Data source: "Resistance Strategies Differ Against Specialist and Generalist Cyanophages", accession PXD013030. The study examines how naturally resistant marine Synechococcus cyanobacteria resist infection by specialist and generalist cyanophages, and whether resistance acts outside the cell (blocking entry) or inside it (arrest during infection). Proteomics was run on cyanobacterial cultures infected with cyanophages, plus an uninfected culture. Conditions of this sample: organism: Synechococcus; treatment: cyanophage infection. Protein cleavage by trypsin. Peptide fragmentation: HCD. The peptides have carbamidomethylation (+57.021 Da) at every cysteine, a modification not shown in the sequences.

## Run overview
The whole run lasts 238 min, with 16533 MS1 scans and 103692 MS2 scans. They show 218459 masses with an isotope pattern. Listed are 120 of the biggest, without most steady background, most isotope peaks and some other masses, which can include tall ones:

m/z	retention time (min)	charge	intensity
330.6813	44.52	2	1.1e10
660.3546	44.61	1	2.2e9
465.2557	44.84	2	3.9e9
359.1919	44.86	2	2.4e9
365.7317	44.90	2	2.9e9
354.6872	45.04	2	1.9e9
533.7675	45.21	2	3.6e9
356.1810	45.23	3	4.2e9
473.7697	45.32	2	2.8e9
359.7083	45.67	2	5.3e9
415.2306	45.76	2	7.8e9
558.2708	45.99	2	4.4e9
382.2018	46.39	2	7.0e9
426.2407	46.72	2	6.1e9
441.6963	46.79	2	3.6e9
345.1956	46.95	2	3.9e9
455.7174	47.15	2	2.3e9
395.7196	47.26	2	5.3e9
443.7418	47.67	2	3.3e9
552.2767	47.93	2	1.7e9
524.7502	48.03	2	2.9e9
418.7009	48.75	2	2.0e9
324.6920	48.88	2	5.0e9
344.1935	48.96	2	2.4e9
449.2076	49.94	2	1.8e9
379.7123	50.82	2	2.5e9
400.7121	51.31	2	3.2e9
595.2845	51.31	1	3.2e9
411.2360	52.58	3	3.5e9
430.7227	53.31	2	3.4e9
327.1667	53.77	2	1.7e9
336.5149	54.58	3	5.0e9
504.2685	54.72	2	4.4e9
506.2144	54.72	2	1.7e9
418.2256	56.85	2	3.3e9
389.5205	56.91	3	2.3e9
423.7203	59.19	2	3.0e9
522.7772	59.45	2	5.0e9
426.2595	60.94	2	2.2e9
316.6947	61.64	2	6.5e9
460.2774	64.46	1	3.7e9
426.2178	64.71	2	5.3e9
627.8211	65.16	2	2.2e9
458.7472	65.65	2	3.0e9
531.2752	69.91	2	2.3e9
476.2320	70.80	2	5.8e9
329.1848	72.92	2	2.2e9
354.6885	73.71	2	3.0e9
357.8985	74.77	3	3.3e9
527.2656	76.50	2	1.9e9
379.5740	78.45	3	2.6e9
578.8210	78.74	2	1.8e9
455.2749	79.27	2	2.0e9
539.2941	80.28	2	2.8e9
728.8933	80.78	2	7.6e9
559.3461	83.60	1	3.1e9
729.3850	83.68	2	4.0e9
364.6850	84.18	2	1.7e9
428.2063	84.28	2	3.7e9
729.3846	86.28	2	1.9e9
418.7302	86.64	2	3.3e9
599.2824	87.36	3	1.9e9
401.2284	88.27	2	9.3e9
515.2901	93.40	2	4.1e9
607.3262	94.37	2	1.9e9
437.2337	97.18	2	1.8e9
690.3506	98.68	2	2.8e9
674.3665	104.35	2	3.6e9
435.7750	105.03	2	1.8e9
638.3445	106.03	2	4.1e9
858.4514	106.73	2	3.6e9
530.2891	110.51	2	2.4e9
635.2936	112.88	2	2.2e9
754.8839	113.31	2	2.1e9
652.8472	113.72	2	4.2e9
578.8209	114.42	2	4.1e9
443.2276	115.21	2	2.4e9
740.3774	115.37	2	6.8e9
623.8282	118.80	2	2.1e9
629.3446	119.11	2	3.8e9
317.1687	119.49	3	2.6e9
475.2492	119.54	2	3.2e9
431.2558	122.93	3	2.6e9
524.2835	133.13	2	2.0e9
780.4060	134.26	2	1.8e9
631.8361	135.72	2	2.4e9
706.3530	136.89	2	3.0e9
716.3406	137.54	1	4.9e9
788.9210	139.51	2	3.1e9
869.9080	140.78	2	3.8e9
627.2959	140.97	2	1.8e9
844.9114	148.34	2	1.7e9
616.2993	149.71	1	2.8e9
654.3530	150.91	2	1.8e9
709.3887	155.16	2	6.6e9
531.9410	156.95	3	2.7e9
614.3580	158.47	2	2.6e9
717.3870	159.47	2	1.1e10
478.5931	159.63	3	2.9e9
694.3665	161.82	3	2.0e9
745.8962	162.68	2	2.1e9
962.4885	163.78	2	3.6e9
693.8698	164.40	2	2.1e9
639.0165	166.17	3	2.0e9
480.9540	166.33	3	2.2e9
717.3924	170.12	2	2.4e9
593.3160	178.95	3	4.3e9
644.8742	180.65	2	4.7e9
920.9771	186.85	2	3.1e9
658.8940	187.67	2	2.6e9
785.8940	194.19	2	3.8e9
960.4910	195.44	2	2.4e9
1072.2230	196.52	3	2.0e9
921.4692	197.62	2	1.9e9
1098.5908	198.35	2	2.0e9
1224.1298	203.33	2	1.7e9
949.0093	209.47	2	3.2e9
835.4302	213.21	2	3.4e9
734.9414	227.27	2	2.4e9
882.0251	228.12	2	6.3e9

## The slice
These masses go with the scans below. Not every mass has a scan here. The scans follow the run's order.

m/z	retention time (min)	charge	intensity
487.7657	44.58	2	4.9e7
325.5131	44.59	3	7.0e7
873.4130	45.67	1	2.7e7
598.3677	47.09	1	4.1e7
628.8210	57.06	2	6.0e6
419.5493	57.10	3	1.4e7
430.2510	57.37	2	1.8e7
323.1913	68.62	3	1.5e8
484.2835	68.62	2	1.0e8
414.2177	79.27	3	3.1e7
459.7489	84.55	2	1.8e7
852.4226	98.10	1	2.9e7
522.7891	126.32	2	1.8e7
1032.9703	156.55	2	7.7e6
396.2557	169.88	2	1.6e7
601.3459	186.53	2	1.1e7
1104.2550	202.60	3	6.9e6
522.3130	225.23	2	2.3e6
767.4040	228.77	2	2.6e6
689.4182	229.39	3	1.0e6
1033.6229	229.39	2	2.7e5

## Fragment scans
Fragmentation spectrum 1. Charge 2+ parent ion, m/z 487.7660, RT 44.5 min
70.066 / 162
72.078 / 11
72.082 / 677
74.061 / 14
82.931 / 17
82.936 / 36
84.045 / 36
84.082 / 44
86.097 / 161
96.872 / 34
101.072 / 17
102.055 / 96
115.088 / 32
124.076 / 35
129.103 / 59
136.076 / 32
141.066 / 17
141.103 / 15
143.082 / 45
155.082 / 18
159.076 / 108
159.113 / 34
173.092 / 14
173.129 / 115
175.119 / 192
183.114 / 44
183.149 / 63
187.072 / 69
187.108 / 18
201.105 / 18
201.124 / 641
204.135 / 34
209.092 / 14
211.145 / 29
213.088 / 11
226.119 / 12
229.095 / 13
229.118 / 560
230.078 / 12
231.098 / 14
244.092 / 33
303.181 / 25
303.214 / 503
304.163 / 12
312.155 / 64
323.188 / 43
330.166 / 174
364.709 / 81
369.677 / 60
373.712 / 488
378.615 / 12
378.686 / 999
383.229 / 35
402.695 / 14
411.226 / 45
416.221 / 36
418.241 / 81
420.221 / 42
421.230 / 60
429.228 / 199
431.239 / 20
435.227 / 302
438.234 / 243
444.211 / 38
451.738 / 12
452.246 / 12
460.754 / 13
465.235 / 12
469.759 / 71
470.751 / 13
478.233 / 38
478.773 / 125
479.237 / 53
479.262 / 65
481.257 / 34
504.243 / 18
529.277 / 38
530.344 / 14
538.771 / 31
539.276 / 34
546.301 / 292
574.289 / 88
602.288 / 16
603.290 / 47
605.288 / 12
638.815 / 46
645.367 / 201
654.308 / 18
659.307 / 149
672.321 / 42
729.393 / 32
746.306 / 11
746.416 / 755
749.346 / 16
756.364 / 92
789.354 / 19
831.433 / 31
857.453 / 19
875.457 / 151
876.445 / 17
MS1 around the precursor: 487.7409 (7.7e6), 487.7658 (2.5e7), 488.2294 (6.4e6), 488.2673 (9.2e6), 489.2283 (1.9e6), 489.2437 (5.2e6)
Match: VETVQDKR
How sure: secure
Annotation:
- 72.08: V immonium
- 74.06: T immonium
- 84.05: E-H2O immonium
- 84.08: K-NH3 immonium
- 101.07: Q immonium
- 102.06: E immonium
- 175.12: y_1
- 201.12: a_2
- 213.09: int. ET-H2O
- 229.12: b_2
- 231.10: int. ET
- 244.09: int. QD
- 303.21: y_2
- 312.16: b_3-H2O
- 323.19: y_5^2
- 330.17: b_3
- 364.71: y_6-H2O^2
- 373.71: y_6^2
- 411.23: b_4-H2O
- 418.24: y_3
- 438.23: y_7^2
- 444.21: int. TVQD
- 529.28: y_4-NH3
- 546.30: y_4
- 645.37: y_5
- 654.31: b_6-H2O
- 672.32: b_6
- 729.39: y_6-NH3
- 746.42: y_6
- 857.45: y_7-H2O
- 875.46: y_7

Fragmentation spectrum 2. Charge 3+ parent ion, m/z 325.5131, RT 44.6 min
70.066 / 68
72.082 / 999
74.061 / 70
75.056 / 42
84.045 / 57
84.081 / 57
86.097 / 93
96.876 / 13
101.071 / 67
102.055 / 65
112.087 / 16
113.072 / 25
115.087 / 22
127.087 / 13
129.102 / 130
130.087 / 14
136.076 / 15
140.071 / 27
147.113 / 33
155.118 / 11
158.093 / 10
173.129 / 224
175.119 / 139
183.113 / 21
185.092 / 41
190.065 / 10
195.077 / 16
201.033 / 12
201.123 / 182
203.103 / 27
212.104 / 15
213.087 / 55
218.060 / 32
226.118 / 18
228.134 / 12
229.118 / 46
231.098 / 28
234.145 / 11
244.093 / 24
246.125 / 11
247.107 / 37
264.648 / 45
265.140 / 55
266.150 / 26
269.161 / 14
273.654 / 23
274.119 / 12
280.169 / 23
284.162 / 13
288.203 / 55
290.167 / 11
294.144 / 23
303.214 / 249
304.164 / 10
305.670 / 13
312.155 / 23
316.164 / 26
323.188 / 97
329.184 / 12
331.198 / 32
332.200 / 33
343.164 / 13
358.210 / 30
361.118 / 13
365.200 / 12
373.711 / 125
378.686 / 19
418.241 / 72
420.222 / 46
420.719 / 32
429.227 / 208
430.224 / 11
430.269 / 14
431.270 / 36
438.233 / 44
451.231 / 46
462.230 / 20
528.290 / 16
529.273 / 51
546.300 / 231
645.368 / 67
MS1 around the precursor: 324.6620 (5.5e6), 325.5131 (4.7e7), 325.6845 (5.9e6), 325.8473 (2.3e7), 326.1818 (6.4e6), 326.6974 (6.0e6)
Same neutral mass as scan 1, at another charge and at about the same time. Recurring here: scan 1's y_1, y_2, y_3, y_4, y_5, y_5^2, y_6^2 and y_7^2.
Match: VETVQDKR
How sure: secure
Annotation:
- 72.08: V immonium
- 74.06: T immonium
- 84.05: E-H2O immonium
- 84.08: K-NH3 immonium
- 101.07: Q immonium
- 102.06: E immonium
- 112.09: R-NH3 immonium
- 158.09: y_1-NH3
- 175.12: y_1
- 201.12: a_2
- 203.10: int. ET-CO
- 213.09: int. ET-H2O
- 228.13: int. VQ
- 229.12: b_2
- 231.10: int. ET
- 244.09: int. QD
- 264.65: y_4-H2O^2
- 265.14: y_4-NH3^2
- 273.65: y_4^2
- 303.21: y_2
- 312.16: b_3-H2O
- 323.19: y_5^2
- 329.18: int. TVQ
- 343.16: int. VQD
- 365.20: y_6-NH3^2
- 373.71: y_6^2
- 418.24: y_3
- 438.23: y_7^2
- 528.29: y_4-H2O
- 529.27: y_4-NH3
- 546.30: y_4
- 645.37: y_5

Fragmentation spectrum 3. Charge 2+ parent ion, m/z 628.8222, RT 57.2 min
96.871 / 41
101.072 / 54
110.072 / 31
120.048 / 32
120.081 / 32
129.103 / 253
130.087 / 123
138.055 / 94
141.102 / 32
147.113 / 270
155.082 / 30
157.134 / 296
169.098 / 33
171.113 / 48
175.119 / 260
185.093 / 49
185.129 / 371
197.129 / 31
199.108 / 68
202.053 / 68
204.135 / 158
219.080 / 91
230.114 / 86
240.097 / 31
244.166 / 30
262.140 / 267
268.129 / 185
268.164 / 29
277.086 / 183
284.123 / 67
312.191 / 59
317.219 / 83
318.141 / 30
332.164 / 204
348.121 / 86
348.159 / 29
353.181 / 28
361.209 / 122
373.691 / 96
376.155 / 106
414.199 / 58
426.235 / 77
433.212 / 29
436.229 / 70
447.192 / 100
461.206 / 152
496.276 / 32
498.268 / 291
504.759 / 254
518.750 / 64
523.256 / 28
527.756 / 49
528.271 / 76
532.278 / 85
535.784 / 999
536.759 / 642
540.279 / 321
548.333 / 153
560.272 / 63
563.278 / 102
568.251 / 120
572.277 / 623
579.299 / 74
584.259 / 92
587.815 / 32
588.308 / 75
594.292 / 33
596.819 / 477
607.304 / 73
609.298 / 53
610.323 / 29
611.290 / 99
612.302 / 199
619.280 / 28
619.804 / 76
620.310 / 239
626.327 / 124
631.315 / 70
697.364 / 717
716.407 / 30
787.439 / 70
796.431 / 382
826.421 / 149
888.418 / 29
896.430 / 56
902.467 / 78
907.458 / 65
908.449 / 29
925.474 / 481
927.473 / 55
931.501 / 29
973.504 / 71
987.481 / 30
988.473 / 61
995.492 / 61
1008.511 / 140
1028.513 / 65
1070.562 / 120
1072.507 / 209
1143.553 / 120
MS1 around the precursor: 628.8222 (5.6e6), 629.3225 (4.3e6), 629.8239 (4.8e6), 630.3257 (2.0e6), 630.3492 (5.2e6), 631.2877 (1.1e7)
Match: IAM(ox)EVAQHVDK
How sure: secure
Annotation:
- 101.07: Q immonium
- 110.07: H immonium
- 129.10: y_1-H2O
- 130.09: y_1-NH3
- 147.11: y_1
- 157.13: a_2
- 171.11: int. VA
- 185.13: b_2
- 219.08: int. AM(ox)
- 262.14: y_2
- 268.16: b_3-CH4SO
- 277.09: int. M(ox)E
- 332.16: b_3
- 348.12: int. AM(ox)E
- 361.21: y_3
- 376.16: int. M(ox)EV
- 433.21: a_4
- 436.23: int. VAQH
- 447.19: int. AM(ox)EV
- 461.21: b_4
- 496.28: b_5-CH4SO
- 498.27: y_4
- 504.76: y_9-CH4SO^2
- 527.76: y_9-H2O^2
- 532.28: a_5
- 536.76: y_9^2
- 540.28: y_10-CH4SO^2
- 560.27: b_5
- 563.28: y_10-H2O^2
- 572.28: y_10^2
- 596.82: p-CH4SO^2
- 609.30: y_5-NH3
- 620.31: p-NH3^2
- 626.33: y_5
- 631.32: b_6
- 697.36: y_6
- 796.43: y_7
- 896.43: b_8
- 907.46: y_8-H2O
- 908.45: y_8-NH3
- 925.47: y_8
- 931.50: b_9-CH4SO
- 995.49: b_9
- 1008.51: y_9-CH4SO
- 1072.51: y_9
- 1143.55: y_10

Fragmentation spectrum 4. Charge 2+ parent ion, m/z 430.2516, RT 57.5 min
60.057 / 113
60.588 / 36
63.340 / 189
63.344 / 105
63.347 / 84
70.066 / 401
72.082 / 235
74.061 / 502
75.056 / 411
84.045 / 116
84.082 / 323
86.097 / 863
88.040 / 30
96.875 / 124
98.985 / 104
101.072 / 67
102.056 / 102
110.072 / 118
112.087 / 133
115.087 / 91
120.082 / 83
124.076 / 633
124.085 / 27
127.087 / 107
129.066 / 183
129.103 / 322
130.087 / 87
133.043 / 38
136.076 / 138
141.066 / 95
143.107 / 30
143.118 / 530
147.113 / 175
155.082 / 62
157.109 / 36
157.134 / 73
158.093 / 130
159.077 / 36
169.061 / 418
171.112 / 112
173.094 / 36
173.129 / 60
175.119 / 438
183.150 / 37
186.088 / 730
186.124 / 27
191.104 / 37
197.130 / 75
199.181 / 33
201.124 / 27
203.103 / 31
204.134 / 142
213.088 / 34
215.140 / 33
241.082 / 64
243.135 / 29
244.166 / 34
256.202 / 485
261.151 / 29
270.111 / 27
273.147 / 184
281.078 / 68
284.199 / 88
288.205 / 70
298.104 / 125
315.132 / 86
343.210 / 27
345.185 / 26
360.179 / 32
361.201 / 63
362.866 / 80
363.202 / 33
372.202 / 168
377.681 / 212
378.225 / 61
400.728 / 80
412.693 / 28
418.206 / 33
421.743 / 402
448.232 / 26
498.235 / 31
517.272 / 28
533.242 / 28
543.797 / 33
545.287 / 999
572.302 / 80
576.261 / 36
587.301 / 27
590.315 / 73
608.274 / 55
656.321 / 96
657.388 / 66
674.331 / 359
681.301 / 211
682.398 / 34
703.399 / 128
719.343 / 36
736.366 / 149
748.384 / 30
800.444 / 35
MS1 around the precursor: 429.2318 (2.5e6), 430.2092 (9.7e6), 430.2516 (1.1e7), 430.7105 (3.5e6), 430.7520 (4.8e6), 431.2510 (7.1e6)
Match: RLAACLR
How sure: secure
Annotation:
- 86.10: L/I immonium
- 112.09: R-NH3 immonium
- 133.04: C(cam) immonium
- 157.11: y_1-H2O
- 158.09: y_1-NH3
- 175.12: y_1
- 288.21: y_2
- 421.74: p-NH3^2
- 448.23: y_3
- 572.30: b_5
- 590.32: y_5
- 703.40: y_6

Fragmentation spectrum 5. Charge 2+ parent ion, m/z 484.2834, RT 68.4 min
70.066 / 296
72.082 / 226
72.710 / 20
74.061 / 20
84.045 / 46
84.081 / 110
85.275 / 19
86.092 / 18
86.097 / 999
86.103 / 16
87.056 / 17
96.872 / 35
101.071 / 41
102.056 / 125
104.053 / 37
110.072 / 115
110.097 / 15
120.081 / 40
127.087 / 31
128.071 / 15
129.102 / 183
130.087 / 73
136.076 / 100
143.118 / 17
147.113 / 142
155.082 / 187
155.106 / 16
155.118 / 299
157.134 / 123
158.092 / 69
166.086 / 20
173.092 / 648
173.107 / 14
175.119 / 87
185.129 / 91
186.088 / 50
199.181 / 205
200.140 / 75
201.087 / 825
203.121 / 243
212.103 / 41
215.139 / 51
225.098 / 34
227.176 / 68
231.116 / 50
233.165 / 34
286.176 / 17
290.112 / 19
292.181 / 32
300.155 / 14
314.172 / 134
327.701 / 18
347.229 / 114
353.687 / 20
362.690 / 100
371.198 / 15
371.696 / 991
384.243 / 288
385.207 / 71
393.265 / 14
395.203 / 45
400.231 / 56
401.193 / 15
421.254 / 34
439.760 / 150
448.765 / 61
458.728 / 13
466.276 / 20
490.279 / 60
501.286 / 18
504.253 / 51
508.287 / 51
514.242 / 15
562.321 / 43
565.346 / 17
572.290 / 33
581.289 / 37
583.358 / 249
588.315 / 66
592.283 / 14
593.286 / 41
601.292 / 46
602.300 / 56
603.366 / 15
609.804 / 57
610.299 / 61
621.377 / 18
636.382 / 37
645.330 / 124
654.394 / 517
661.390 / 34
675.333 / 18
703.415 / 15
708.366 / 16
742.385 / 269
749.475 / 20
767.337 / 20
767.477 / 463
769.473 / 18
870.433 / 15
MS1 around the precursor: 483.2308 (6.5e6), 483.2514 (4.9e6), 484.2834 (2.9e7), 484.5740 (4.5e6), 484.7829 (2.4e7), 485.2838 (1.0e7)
Match: AEIAVHSLK
How sure: secure
Annotation:
- 72.08: V immonium
- 84.05: E-H2O immonium
- 84.08: K-NH3 immonium
- 86.10: L/I immonium
- 102.06: E immonium
- 110.07: H immonium
- 129.10: y_1-H2O
- 130.09: y_1-NH3
- 147.11: y_1
- 157.13: int. IA-CO
- 173.09: a_2
- 185.13: int. IA
- 201.09: b_2
- 225.10: int. HS
- 286.18: a_3
- 292.18: y_5^2
- 314.17: b_3
- 327.70: y_6^2
- 347.23: y_3
- 384.24: y_7^2
- 385.21: b_4
- 395.20: int. AVHS
- 421.25: int. IAVH
- 439.76: y_8-H2O^2
- 448.77: y_8^2
- 466.28: y_4-H2O
- 565.35: y_5-H2O
- 583.36: y_5
- 636.38: y_6-H2O
- 654.39: y_6
- 708.37: b_7
- 749.48: y_7-H2O
- 767.48: y_7

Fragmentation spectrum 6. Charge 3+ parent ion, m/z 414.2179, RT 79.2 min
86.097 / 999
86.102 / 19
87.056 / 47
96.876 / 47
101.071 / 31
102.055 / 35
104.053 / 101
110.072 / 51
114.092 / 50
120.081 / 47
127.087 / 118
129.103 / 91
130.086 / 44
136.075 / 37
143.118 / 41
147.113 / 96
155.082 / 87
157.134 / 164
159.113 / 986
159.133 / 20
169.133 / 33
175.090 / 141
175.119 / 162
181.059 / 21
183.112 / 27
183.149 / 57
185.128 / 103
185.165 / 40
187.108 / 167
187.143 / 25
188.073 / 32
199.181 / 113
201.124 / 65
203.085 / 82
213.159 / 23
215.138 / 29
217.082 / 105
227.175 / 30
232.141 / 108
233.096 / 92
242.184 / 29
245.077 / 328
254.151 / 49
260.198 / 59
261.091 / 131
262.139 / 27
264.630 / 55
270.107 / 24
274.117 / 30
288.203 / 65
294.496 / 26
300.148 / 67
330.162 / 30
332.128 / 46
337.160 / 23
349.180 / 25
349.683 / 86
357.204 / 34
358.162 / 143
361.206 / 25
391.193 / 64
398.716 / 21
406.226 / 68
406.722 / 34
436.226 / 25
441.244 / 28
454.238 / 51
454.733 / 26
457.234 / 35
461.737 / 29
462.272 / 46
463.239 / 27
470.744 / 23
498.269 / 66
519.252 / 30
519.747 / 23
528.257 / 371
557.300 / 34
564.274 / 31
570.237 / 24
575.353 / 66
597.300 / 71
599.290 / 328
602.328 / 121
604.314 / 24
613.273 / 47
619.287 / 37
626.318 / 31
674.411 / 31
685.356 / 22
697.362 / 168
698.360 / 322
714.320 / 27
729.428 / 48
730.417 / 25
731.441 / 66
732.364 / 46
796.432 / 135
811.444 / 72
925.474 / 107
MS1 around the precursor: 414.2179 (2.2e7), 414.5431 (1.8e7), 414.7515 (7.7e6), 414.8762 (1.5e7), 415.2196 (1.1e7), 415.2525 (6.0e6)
Compared with scan 3, this peptide measures about 16.00 Da lighter. Recurring here: that scan's y_1, y_2, y_3, y_4, y_5, y_6, y_7 and y_8. Moved by the same mass, divided by the ion's charge: scan 3's y_10^2 to 564.27.
Match: IAMEVAQHVDK
How sure: secure
Annotation:
- 86.10: L/I immonium
- 101.07: Q immonium
- 102.06: E immonium
- 104.05: M immonium
- 110.07: H immonium
- 129.10: y_1-H2O
- 130.09: y_1-NH3
- 147.11: y_1
- 157.13: a_2
- 185.13: b_2
- 262.14: y_2
- 332.13: int. AME
- 337.16: int. AQH
- 349.18: y_6^2
- 361.21: y_3
- 398.72: y_7^2
- 436.23: int. VAQH
- 454.24: y_8-H2O^2
- 454.73: y_8-NH3^2
- 463.24: y_8^2
- 498.27: y_4
- 519.75: y_9-H2O^2
- 564.27: y_10^2
- 597.30: b_6-H2O
- 626.32: y_5
- 697.36: y_6
- 796.43: y_7
- 925.47: y_8
Probable second peptide in the scan: SVDEIVAHTDR, 3+, precursor 414.54. Ions: y_1 175.12, b_2 187.11, y_3 391.19, y_5 599.29, y_6 698.36, y_7 811.44

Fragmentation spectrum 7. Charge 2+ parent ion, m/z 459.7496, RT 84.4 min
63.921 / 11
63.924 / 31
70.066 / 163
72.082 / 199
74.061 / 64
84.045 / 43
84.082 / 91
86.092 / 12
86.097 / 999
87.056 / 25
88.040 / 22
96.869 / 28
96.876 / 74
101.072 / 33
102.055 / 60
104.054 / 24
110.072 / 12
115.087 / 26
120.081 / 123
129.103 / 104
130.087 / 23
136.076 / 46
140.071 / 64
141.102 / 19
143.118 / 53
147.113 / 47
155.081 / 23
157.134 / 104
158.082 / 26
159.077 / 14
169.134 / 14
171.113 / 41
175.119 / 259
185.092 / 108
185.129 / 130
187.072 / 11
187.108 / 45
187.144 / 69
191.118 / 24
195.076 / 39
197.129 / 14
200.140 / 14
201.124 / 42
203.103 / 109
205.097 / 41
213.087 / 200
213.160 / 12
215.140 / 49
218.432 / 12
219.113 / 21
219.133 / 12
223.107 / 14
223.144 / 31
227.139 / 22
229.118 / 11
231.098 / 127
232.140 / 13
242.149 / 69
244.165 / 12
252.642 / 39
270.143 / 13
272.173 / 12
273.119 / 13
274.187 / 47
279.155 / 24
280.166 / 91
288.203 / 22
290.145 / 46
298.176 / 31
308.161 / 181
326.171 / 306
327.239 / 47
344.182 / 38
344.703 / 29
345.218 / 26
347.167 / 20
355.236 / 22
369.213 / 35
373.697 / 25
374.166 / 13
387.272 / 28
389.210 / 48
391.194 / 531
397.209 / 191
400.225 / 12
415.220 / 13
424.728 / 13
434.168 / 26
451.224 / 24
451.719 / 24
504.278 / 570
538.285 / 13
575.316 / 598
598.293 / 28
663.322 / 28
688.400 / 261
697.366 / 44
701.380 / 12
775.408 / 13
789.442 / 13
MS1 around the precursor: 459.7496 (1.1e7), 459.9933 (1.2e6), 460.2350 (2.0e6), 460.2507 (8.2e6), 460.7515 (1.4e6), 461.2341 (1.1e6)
Match: ETLAITDR
How sure: secure
Annotation:
- 74.06: T immonium
- 84.05: E-H2O immonium
- 86.10: L/I immonium
- 88.04: D immonium
- 102.06: a_1
- 157.13: int. LA-CO
- 175.12: y_1
- 185.13: int. LA
- 187.14: int. TL-CO
- 197.13: int. TL-H2O
- 203.10: a_2
- 213.09: b_2-H2O
- 215.14: int. TL
- 231.10: b_2
- 252.64: y_4^2
- 273.12: y_2-NH3
- 279.16: y_5-H2O^2
- 290.15: y_2
- 326.17: b_3-H2O
- 344.18: b_3
- 344.70: y_6^2
- 374.17: y_3-NH3
- 391.19: y_3
- 397.21: b_4-H2O
- 415.22: b_4
- 504.28: y_4
- 575.32: y_5
- 688.40: y_6
- 789.44: y_7

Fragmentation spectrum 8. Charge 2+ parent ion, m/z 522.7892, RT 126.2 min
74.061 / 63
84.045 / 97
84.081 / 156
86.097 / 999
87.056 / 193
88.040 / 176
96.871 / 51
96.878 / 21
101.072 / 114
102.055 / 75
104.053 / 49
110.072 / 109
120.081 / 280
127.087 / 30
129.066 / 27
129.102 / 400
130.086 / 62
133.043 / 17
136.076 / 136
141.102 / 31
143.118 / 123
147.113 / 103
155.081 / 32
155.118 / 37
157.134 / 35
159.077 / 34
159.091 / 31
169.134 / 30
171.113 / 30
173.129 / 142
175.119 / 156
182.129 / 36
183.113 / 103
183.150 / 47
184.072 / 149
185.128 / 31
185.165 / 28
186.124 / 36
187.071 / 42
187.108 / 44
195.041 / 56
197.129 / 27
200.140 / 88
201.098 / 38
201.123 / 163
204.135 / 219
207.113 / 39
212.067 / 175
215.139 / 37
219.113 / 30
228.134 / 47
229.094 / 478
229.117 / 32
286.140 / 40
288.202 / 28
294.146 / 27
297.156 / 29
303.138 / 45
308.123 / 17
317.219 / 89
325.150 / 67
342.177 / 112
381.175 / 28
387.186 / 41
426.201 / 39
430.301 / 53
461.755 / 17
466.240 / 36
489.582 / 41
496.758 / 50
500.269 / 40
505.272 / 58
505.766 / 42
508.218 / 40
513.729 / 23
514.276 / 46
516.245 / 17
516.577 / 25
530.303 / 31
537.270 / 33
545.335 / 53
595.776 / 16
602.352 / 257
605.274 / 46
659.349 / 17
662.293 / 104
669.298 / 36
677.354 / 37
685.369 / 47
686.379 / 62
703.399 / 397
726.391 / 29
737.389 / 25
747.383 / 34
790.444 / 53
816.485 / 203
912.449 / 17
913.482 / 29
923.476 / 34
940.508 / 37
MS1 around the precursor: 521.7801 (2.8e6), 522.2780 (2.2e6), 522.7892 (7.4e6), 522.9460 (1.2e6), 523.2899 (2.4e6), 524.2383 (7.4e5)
Match: NNLTGDLLGK
How sure: secure
Annotation:
- 74.06: T immonium
- 84.08: K-NH3 immonium
- 86.10: L/I immonium
- 87.06: a_1
- 88.04: D immonium
- 129.10: y_1-H2O
- 130.09: y_1-NH3
- 143.12: int. LG-CO
- 147.11: y_1
- 159.08: int. TG
- 171.11: int. LG
- 186.12: y_2-H2O
- 187.11: y_2-NH3
- 197.13: int. LT-H2O
- 200.14: int. NL-CO
- 201.10: a_2
- 201.12: int. DL-CO
- 204.14: y_2
- 212.07: b_2-NH3
- 215.14: int. LT
- 228.13: int. NL
- 229.09: b_2
- 229.12: int. DL
- 286.14: int. GDL
- 317.22: y_3
- 325.15: b_3-NH3
- 342.18: b_3
- 387.19: int. LTGD
- 426.20: b_4-NH3
- 430.30: y_4
- 514.28: p-NH3^2
- 545.34: y_5
- 602.35: y_6
- 686.38: y_7-NH3
- 703.40: y_7
- 816.49: y_8

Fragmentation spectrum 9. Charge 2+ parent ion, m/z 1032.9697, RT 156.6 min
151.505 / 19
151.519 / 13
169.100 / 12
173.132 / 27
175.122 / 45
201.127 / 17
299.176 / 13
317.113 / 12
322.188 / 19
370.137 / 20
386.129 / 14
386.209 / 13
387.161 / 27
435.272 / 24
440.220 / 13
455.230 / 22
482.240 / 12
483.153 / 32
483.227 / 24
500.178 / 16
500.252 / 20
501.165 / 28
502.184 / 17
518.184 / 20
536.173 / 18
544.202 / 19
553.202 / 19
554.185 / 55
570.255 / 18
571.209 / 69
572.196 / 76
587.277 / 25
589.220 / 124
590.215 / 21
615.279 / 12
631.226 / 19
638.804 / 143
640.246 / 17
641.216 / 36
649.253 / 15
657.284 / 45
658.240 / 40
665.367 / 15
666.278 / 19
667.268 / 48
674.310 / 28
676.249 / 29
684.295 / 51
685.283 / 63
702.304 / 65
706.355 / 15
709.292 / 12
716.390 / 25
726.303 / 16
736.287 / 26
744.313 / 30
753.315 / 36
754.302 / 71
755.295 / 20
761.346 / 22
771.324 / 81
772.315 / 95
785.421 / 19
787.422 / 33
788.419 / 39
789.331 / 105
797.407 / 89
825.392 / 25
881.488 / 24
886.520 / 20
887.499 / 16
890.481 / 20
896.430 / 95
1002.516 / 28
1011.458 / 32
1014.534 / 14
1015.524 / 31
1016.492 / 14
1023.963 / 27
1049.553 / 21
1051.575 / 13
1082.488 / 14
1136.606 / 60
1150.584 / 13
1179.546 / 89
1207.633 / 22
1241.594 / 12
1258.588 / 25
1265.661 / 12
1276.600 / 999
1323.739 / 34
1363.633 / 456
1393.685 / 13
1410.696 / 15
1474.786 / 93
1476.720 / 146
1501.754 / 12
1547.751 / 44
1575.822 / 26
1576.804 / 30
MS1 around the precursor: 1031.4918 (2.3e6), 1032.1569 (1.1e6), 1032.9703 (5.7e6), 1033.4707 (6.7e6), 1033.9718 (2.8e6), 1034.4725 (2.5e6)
Match: SDGGSNALSPPADACTELFR
How sure: secure
Annotation:
- 317.11: b_4
- 322.19: y_2
- 386.13: b_5-H2O
- 435.27: y_3
- 500.18: b_6-H2O
- 518.18: b_6
- 571.21: b_7-H2O
- 572.20: b_7-NH3
- 589.22: b_7
- 638.80: y_11^2
- 665.37: y_5
- 674.31: a_8
- 684.30: b_8-H2O
- 685.28: b_8-NH3
- 702.30: b_8
- 761.35: a_9
- 771.32: b_9-H2O
- 772.32: b_9-NH3
- 789.33: b_9
- 825.39: y_6
- 896.43: y_7
- 1011.46: y_8
- 1023.96: p-H2O^2
- 1082.49: y_9
- 1179.55: y_10
- 1258.59: y_11-H2O
- 1276.60: y_11
- 1363.63: y_12
- 1476.72: y_13
- 1547.75: y_14

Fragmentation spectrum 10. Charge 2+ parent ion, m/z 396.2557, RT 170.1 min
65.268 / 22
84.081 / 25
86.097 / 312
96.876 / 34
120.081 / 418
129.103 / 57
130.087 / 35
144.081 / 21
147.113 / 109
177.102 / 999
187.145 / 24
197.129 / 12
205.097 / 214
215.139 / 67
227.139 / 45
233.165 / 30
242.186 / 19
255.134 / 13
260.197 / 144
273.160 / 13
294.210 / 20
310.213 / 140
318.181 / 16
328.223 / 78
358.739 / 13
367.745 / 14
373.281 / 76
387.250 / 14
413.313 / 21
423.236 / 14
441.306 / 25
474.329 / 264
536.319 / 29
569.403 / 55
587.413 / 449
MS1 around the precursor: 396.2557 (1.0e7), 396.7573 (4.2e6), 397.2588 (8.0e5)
Match: GFLTLLK
How sure: secure
Annotation:
- 84.08: K-NH3 immonium
- 86.10: L/I immonium
- 120.08: F immonium
- 129.10: y_1-H2O
- 130.09: y_1-NH3
- 147.11: y_1
- 177.10: a_2
- 187.15: int. LT-CO
- 197.13: int. LT-H2O
- 205.10: b_2
- 215.14: int. LT
- 242.19: y_2-H2O
- 260.20: y_2
- 294.21: y_5^2
- 310.21: int. LTL-H2O
- 318.18: b_3
- 328.22: int. LTL
- 358.74: y_6-H2O^2
- 367.75: y_6^2
- 373.28: y_3
- 387.25: p-H2O^2
- 441.31: int. LTLL
- 474.33: y_4
- 569.40: y_5-H2O
- 587.41: y_5

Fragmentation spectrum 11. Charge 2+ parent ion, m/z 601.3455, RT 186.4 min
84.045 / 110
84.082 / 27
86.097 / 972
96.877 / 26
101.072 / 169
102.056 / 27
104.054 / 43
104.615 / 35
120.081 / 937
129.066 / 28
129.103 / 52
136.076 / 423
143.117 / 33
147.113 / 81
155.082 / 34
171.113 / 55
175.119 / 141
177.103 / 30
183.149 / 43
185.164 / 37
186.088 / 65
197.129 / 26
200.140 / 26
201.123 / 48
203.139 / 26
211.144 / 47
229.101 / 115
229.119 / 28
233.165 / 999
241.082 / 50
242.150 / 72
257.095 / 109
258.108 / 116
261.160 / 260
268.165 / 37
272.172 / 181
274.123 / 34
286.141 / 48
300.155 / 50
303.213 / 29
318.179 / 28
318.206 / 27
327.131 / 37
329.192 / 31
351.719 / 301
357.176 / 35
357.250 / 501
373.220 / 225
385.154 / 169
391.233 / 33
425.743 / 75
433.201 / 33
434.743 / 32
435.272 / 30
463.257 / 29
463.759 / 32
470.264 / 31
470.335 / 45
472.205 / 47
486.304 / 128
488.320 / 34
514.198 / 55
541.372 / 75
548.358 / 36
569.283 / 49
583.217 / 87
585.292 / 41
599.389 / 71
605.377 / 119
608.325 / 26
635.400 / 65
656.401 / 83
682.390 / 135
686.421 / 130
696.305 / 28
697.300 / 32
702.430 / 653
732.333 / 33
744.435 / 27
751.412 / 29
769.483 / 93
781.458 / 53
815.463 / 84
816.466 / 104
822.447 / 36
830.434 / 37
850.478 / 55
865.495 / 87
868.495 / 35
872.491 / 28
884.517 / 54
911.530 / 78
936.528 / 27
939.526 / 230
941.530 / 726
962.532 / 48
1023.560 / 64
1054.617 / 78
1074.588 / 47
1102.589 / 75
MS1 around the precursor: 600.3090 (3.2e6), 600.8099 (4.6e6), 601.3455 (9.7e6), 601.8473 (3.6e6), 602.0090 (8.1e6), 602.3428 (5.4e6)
Match: FLGDLDALPLK
How sure: secure
Annotation:
- 84.08: K-NH3 immonium
- 86.10: L/I immonium
- 120.08: F immonium
- 129.10: y_1-H2O
- 143.12: int. LG-CO
- 147.11: y_1
- 171.11: int. LG
- 183.15: int. LP-CO
- 201.12: int. DL-CO
- 211.14: int. LP
- 229.12: int. DL
- 233.17: a_2
- 261.16: b_2
- 286.14: int. LGD
- 300.16: int. LDA
- 318.18: b_3
- 357.25: y_3
- 470.34: y_4
- 541.37: y_5
- 656.40: y_6
- 769.48: y_7
- 884.52: y_8
- 941.53: y_9
- 1054.62: y_10
Probable second peptide in the scan: TDRPVLVSAYPGLLFR, 3+, precursor 602.01. Ions: y_1 175.12, y_3 435.27, y_4 548.36, y_5 605.38, b_6 682.39, y_6 702.43, b_7 781.46, y_7 865.50, b_8 868.50, y_8 936.53, b_9 939.53, y_9 1023.56, b_10 1102.59

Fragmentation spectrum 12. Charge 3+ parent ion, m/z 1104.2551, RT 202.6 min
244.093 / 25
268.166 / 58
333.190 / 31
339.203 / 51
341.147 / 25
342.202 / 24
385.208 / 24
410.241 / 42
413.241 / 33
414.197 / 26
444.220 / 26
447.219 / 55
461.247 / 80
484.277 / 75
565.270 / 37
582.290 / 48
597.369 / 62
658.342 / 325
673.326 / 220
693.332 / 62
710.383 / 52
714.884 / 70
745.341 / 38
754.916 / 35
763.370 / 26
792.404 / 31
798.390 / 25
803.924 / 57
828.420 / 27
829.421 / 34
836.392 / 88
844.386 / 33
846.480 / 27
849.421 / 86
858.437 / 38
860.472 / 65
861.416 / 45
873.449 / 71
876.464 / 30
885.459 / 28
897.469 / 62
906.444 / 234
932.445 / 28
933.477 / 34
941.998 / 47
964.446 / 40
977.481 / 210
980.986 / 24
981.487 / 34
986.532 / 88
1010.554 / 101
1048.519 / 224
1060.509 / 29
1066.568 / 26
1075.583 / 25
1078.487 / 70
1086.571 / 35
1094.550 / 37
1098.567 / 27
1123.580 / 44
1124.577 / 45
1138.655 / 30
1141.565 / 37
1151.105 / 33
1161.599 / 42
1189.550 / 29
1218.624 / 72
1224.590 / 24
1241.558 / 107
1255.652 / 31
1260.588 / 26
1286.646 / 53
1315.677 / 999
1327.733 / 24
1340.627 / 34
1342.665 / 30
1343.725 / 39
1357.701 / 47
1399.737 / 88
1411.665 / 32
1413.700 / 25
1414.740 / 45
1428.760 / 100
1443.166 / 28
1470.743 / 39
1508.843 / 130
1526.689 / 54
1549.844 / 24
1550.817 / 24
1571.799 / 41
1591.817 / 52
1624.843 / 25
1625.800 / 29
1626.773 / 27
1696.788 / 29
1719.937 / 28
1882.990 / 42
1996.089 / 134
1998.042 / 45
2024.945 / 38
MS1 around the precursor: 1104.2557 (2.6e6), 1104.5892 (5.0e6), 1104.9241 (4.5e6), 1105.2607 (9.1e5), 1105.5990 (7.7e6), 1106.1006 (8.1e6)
Match: LVEAALGDQIKPDQAGLYLPGLAAGGVQFQDR
How sure: secure
Annotation:
- 244.09: int. DQ
- 268.17: int. LPG
- 339.20: int. PGLA
- 341.15: int. PDQ
- 342.20: b_3
- 385.21: int. EAAL
- 410.24: int. PGLAA
- 413.24: b_4
- 414.20: int. LGDQ
- 484.28: b_5
- 565.27: y_4
- 582.29: int. PDQAGL
- 597.37: b_6
- 658.34: y_13^2
- 693.33: y_5
- 714.88: y_14^2
- 792.40: y_6
- 803.92: b_16^2
- 849.42: y_7
- 860.47: b_17^2
- 897.47: b_9
- 906.44: y_8
- 933.48: b_18-NH3^2
- 942.00: b_18^2
- 977.48: y_9
- 1010.55: b_10
- 1048.52: y_10
- 1066.57: b_21-H2O^2
- 1075.58: b_21^2
- 1098.57: p-NH3^3
- 1138.66: b_11
- 1151.11: y_22^2
- 1161.60: y_11
- 1218.62: y_12
- 1315.68: y_13
- 1357.70: y_26^2
- 1428.76: y_14
- 1549.84: b_15
- 1591.82: y_15
- 1719.94: b_17
- 1882.99: b_18
- 1996.09: b_19

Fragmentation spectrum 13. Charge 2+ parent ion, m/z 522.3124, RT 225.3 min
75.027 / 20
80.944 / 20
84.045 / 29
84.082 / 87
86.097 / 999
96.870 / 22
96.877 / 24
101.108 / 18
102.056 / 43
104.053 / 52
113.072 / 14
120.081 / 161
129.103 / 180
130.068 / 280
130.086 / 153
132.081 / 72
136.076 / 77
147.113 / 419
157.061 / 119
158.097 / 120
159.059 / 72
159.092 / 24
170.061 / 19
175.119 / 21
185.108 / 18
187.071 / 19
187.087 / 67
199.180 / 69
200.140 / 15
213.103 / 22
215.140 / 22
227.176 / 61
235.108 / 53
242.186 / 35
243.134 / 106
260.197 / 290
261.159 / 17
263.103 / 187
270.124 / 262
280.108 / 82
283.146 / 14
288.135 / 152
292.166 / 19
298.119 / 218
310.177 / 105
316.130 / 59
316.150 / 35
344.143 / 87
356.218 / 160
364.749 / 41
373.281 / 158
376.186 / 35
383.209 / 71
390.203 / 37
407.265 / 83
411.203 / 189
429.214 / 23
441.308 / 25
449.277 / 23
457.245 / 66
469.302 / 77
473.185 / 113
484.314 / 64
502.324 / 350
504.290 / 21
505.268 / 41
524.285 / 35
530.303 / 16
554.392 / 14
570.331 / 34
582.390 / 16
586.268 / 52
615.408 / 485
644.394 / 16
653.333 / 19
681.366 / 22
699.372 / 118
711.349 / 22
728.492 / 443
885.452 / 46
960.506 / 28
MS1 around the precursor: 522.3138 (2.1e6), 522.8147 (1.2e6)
Match: EWLLELLK
How sure: secure
Annotation:
- 84.05: E-H2O immonium
- 84.08: K-NH3 immonium
- 86.10: L/I immonium
- 101.11: K immonium
- 102.06: a_1
- 129.10: y_1-H2O
- 130.09: y_1-NH3
- 147.11: y_1
- 159.09: W immonium
- 199.18: int. LL-CO
- 215.14: int. LE-CO
- 227.18: int. LL
- 242.19: y_2-H2O
- 243.13: int. LE
- 260.20: y_2
- 288.14: a_2
- 298.12: b_2-H2O
- 316.13: b_2
- 356.22: int. LLE
- 364.75: y_6^2
- 373.28: y_3
- 411.20: b_3-H2O
- 429.21: b_3
- 449.28: y_7-NH3^2
- 469.30: int. LLEL
- 484.31: y_4-H2O
- 502.32: y_4
- 524.29: b_4-H2O
- 615.41: y_5
- 653.33: b_5-H2O
- 728.49: y_6

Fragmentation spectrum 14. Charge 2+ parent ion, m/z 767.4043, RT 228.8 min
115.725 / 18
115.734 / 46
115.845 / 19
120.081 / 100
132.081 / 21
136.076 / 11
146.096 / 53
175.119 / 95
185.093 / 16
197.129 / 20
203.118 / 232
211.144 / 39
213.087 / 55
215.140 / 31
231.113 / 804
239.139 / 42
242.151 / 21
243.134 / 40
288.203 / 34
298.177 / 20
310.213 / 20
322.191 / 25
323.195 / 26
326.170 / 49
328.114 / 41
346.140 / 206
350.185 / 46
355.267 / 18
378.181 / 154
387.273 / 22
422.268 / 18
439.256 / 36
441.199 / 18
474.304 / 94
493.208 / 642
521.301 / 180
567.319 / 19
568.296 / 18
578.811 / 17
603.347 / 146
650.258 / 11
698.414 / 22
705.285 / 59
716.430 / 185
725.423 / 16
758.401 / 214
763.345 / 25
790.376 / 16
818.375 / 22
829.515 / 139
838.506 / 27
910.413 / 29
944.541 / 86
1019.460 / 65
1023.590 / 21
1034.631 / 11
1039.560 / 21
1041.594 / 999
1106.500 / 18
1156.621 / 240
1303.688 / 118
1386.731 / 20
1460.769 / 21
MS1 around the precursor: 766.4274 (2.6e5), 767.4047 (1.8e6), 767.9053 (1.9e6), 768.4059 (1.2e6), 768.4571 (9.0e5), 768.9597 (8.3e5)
Match: (+26)-FGFDPDLLESVLR
How sure: probable
Annotation:
- 120.08: F immonium
- 146.10: a_1
- 175.12: y_1
- 185.09: int. DP-CO
- 203.12: a_2
- 213.09: int. DP
- 215.14: int. LE-CO
- 231.11: b_2
- 243.13: int. LE
- 288.20: y_2
- 326.17: int. PDL
- 328.11: int. DPD
- 350.19: a_3
- 378.18: b_3
- 387.27: y_3
- 439.26: int. PDLL
- 441.20: int. DPDL
- 474.30: y_4
- 493.21: b_4
- 521.30: y_9^2
- 568.30: int. PDLLE
- 578.81: y_10^2
- 603.35: y_5
- 698.41: y_6-H2O
- 705.29: b_6
- 716.43: y_6
- 758.40: p-H2O^2
- 790.38: a_7
- 818.38: b_7
- 829.52: y_7
- 944.54: y_8
- 1023.59: y_9-H2O
- 1041.59: y_9
- 1156.62: y_10
- 1303.69: y_11

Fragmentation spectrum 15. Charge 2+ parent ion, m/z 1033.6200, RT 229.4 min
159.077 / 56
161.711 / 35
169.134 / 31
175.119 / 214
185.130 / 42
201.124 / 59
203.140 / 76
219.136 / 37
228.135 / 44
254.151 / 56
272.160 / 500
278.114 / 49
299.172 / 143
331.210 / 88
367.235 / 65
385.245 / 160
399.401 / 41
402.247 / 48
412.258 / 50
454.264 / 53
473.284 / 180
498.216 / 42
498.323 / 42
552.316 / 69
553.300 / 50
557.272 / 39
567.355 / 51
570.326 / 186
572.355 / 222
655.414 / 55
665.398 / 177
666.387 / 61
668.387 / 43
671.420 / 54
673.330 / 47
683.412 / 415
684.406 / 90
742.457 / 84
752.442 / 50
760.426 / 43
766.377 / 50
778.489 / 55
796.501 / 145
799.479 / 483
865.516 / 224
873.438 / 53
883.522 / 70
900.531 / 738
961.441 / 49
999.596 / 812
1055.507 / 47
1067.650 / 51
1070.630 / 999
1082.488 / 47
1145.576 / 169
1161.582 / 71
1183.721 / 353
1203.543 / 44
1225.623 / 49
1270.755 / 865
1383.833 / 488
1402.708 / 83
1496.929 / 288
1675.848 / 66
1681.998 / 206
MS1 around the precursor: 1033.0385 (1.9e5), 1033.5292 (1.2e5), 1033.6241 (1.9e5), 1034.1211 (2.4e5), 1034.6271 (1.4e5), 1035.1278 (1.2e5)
Match: SALIGQLLSLAVTGAVVAAGVR
How sure: secure
Annotation:
- 159.08: b_2
- 175.12: y_1
- 185.13: int. AL
- 201.12: int. LS
- 228.14: int. GAV
- 254.15: b_3-H2O
- 272.16: b_3
- 299.17: int. IGQ
- 331.21: y_3
- 367.24: b_4-H2O
- 385.25: b_4
- 402.25: y_4
- 412.26: int. LIGQ
- 473.28: y_5
- 552.32: b_6-H2O
- 553.30: b_6-NH3
- 570.33: b_6
- 572.36: y_6
- 655.41: a_7
- 665.40: b_7-H2O
- 666.39: b_7-NH3
- 671.42: y_7
- 683.41: b_7
- 742.46: y_8
- 778.49: b_8-H2O
- 796.50: b_8
- 799.48: y_9
- 865.52: b_9-H2O
- 883.52: b_9
- 900.53: y_10
- 999.60: y_11
- 1067.65: b_11
- 1070.63: y_12
- 1183.72: y_13
- 1270.76: y_14
- 1383.83: y_15
- 1496.93: y_16
- 1682.00: y_18

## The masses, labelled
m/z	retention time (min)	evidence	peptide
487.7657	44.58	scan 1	VETVQDKR
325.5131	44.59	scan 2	VETVQDKR
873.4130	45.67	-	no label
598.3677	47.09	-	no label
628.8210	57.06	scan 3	IAM(ox)EVAQHVDK
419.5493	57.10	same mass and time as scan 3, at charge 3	IAM(ox)EVAQHVDK
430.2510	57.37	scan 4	RLAACLR
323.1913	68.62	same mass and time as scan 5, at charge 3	AEIAVHSLK
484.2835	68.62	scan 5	AEIAVHSLK
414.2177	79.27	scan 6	IAMEVAQHVDK
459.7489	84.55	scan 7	ETLAITDR
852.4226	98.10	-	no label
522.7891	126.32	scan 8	NNLTGDLLGK
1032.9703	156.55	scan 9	SDGGSNALSPPADACTELFR
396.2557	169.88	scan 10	GFLTLLK
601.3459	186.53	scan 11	FLGDLDALPLK
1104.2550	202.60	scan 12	LVEAALGDQIKPDQAGLYLPGLAAGGVQFQDR
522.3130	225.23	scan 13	EWLLELLK
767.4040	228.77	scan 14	(+26)-FGFDPDLLESVLR
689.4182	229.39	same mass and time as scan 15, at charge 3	SALIGQLLSLAVTGAVVAAGVR
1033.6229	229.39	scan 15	SALIGQLLSLAVTGAVVAAGVR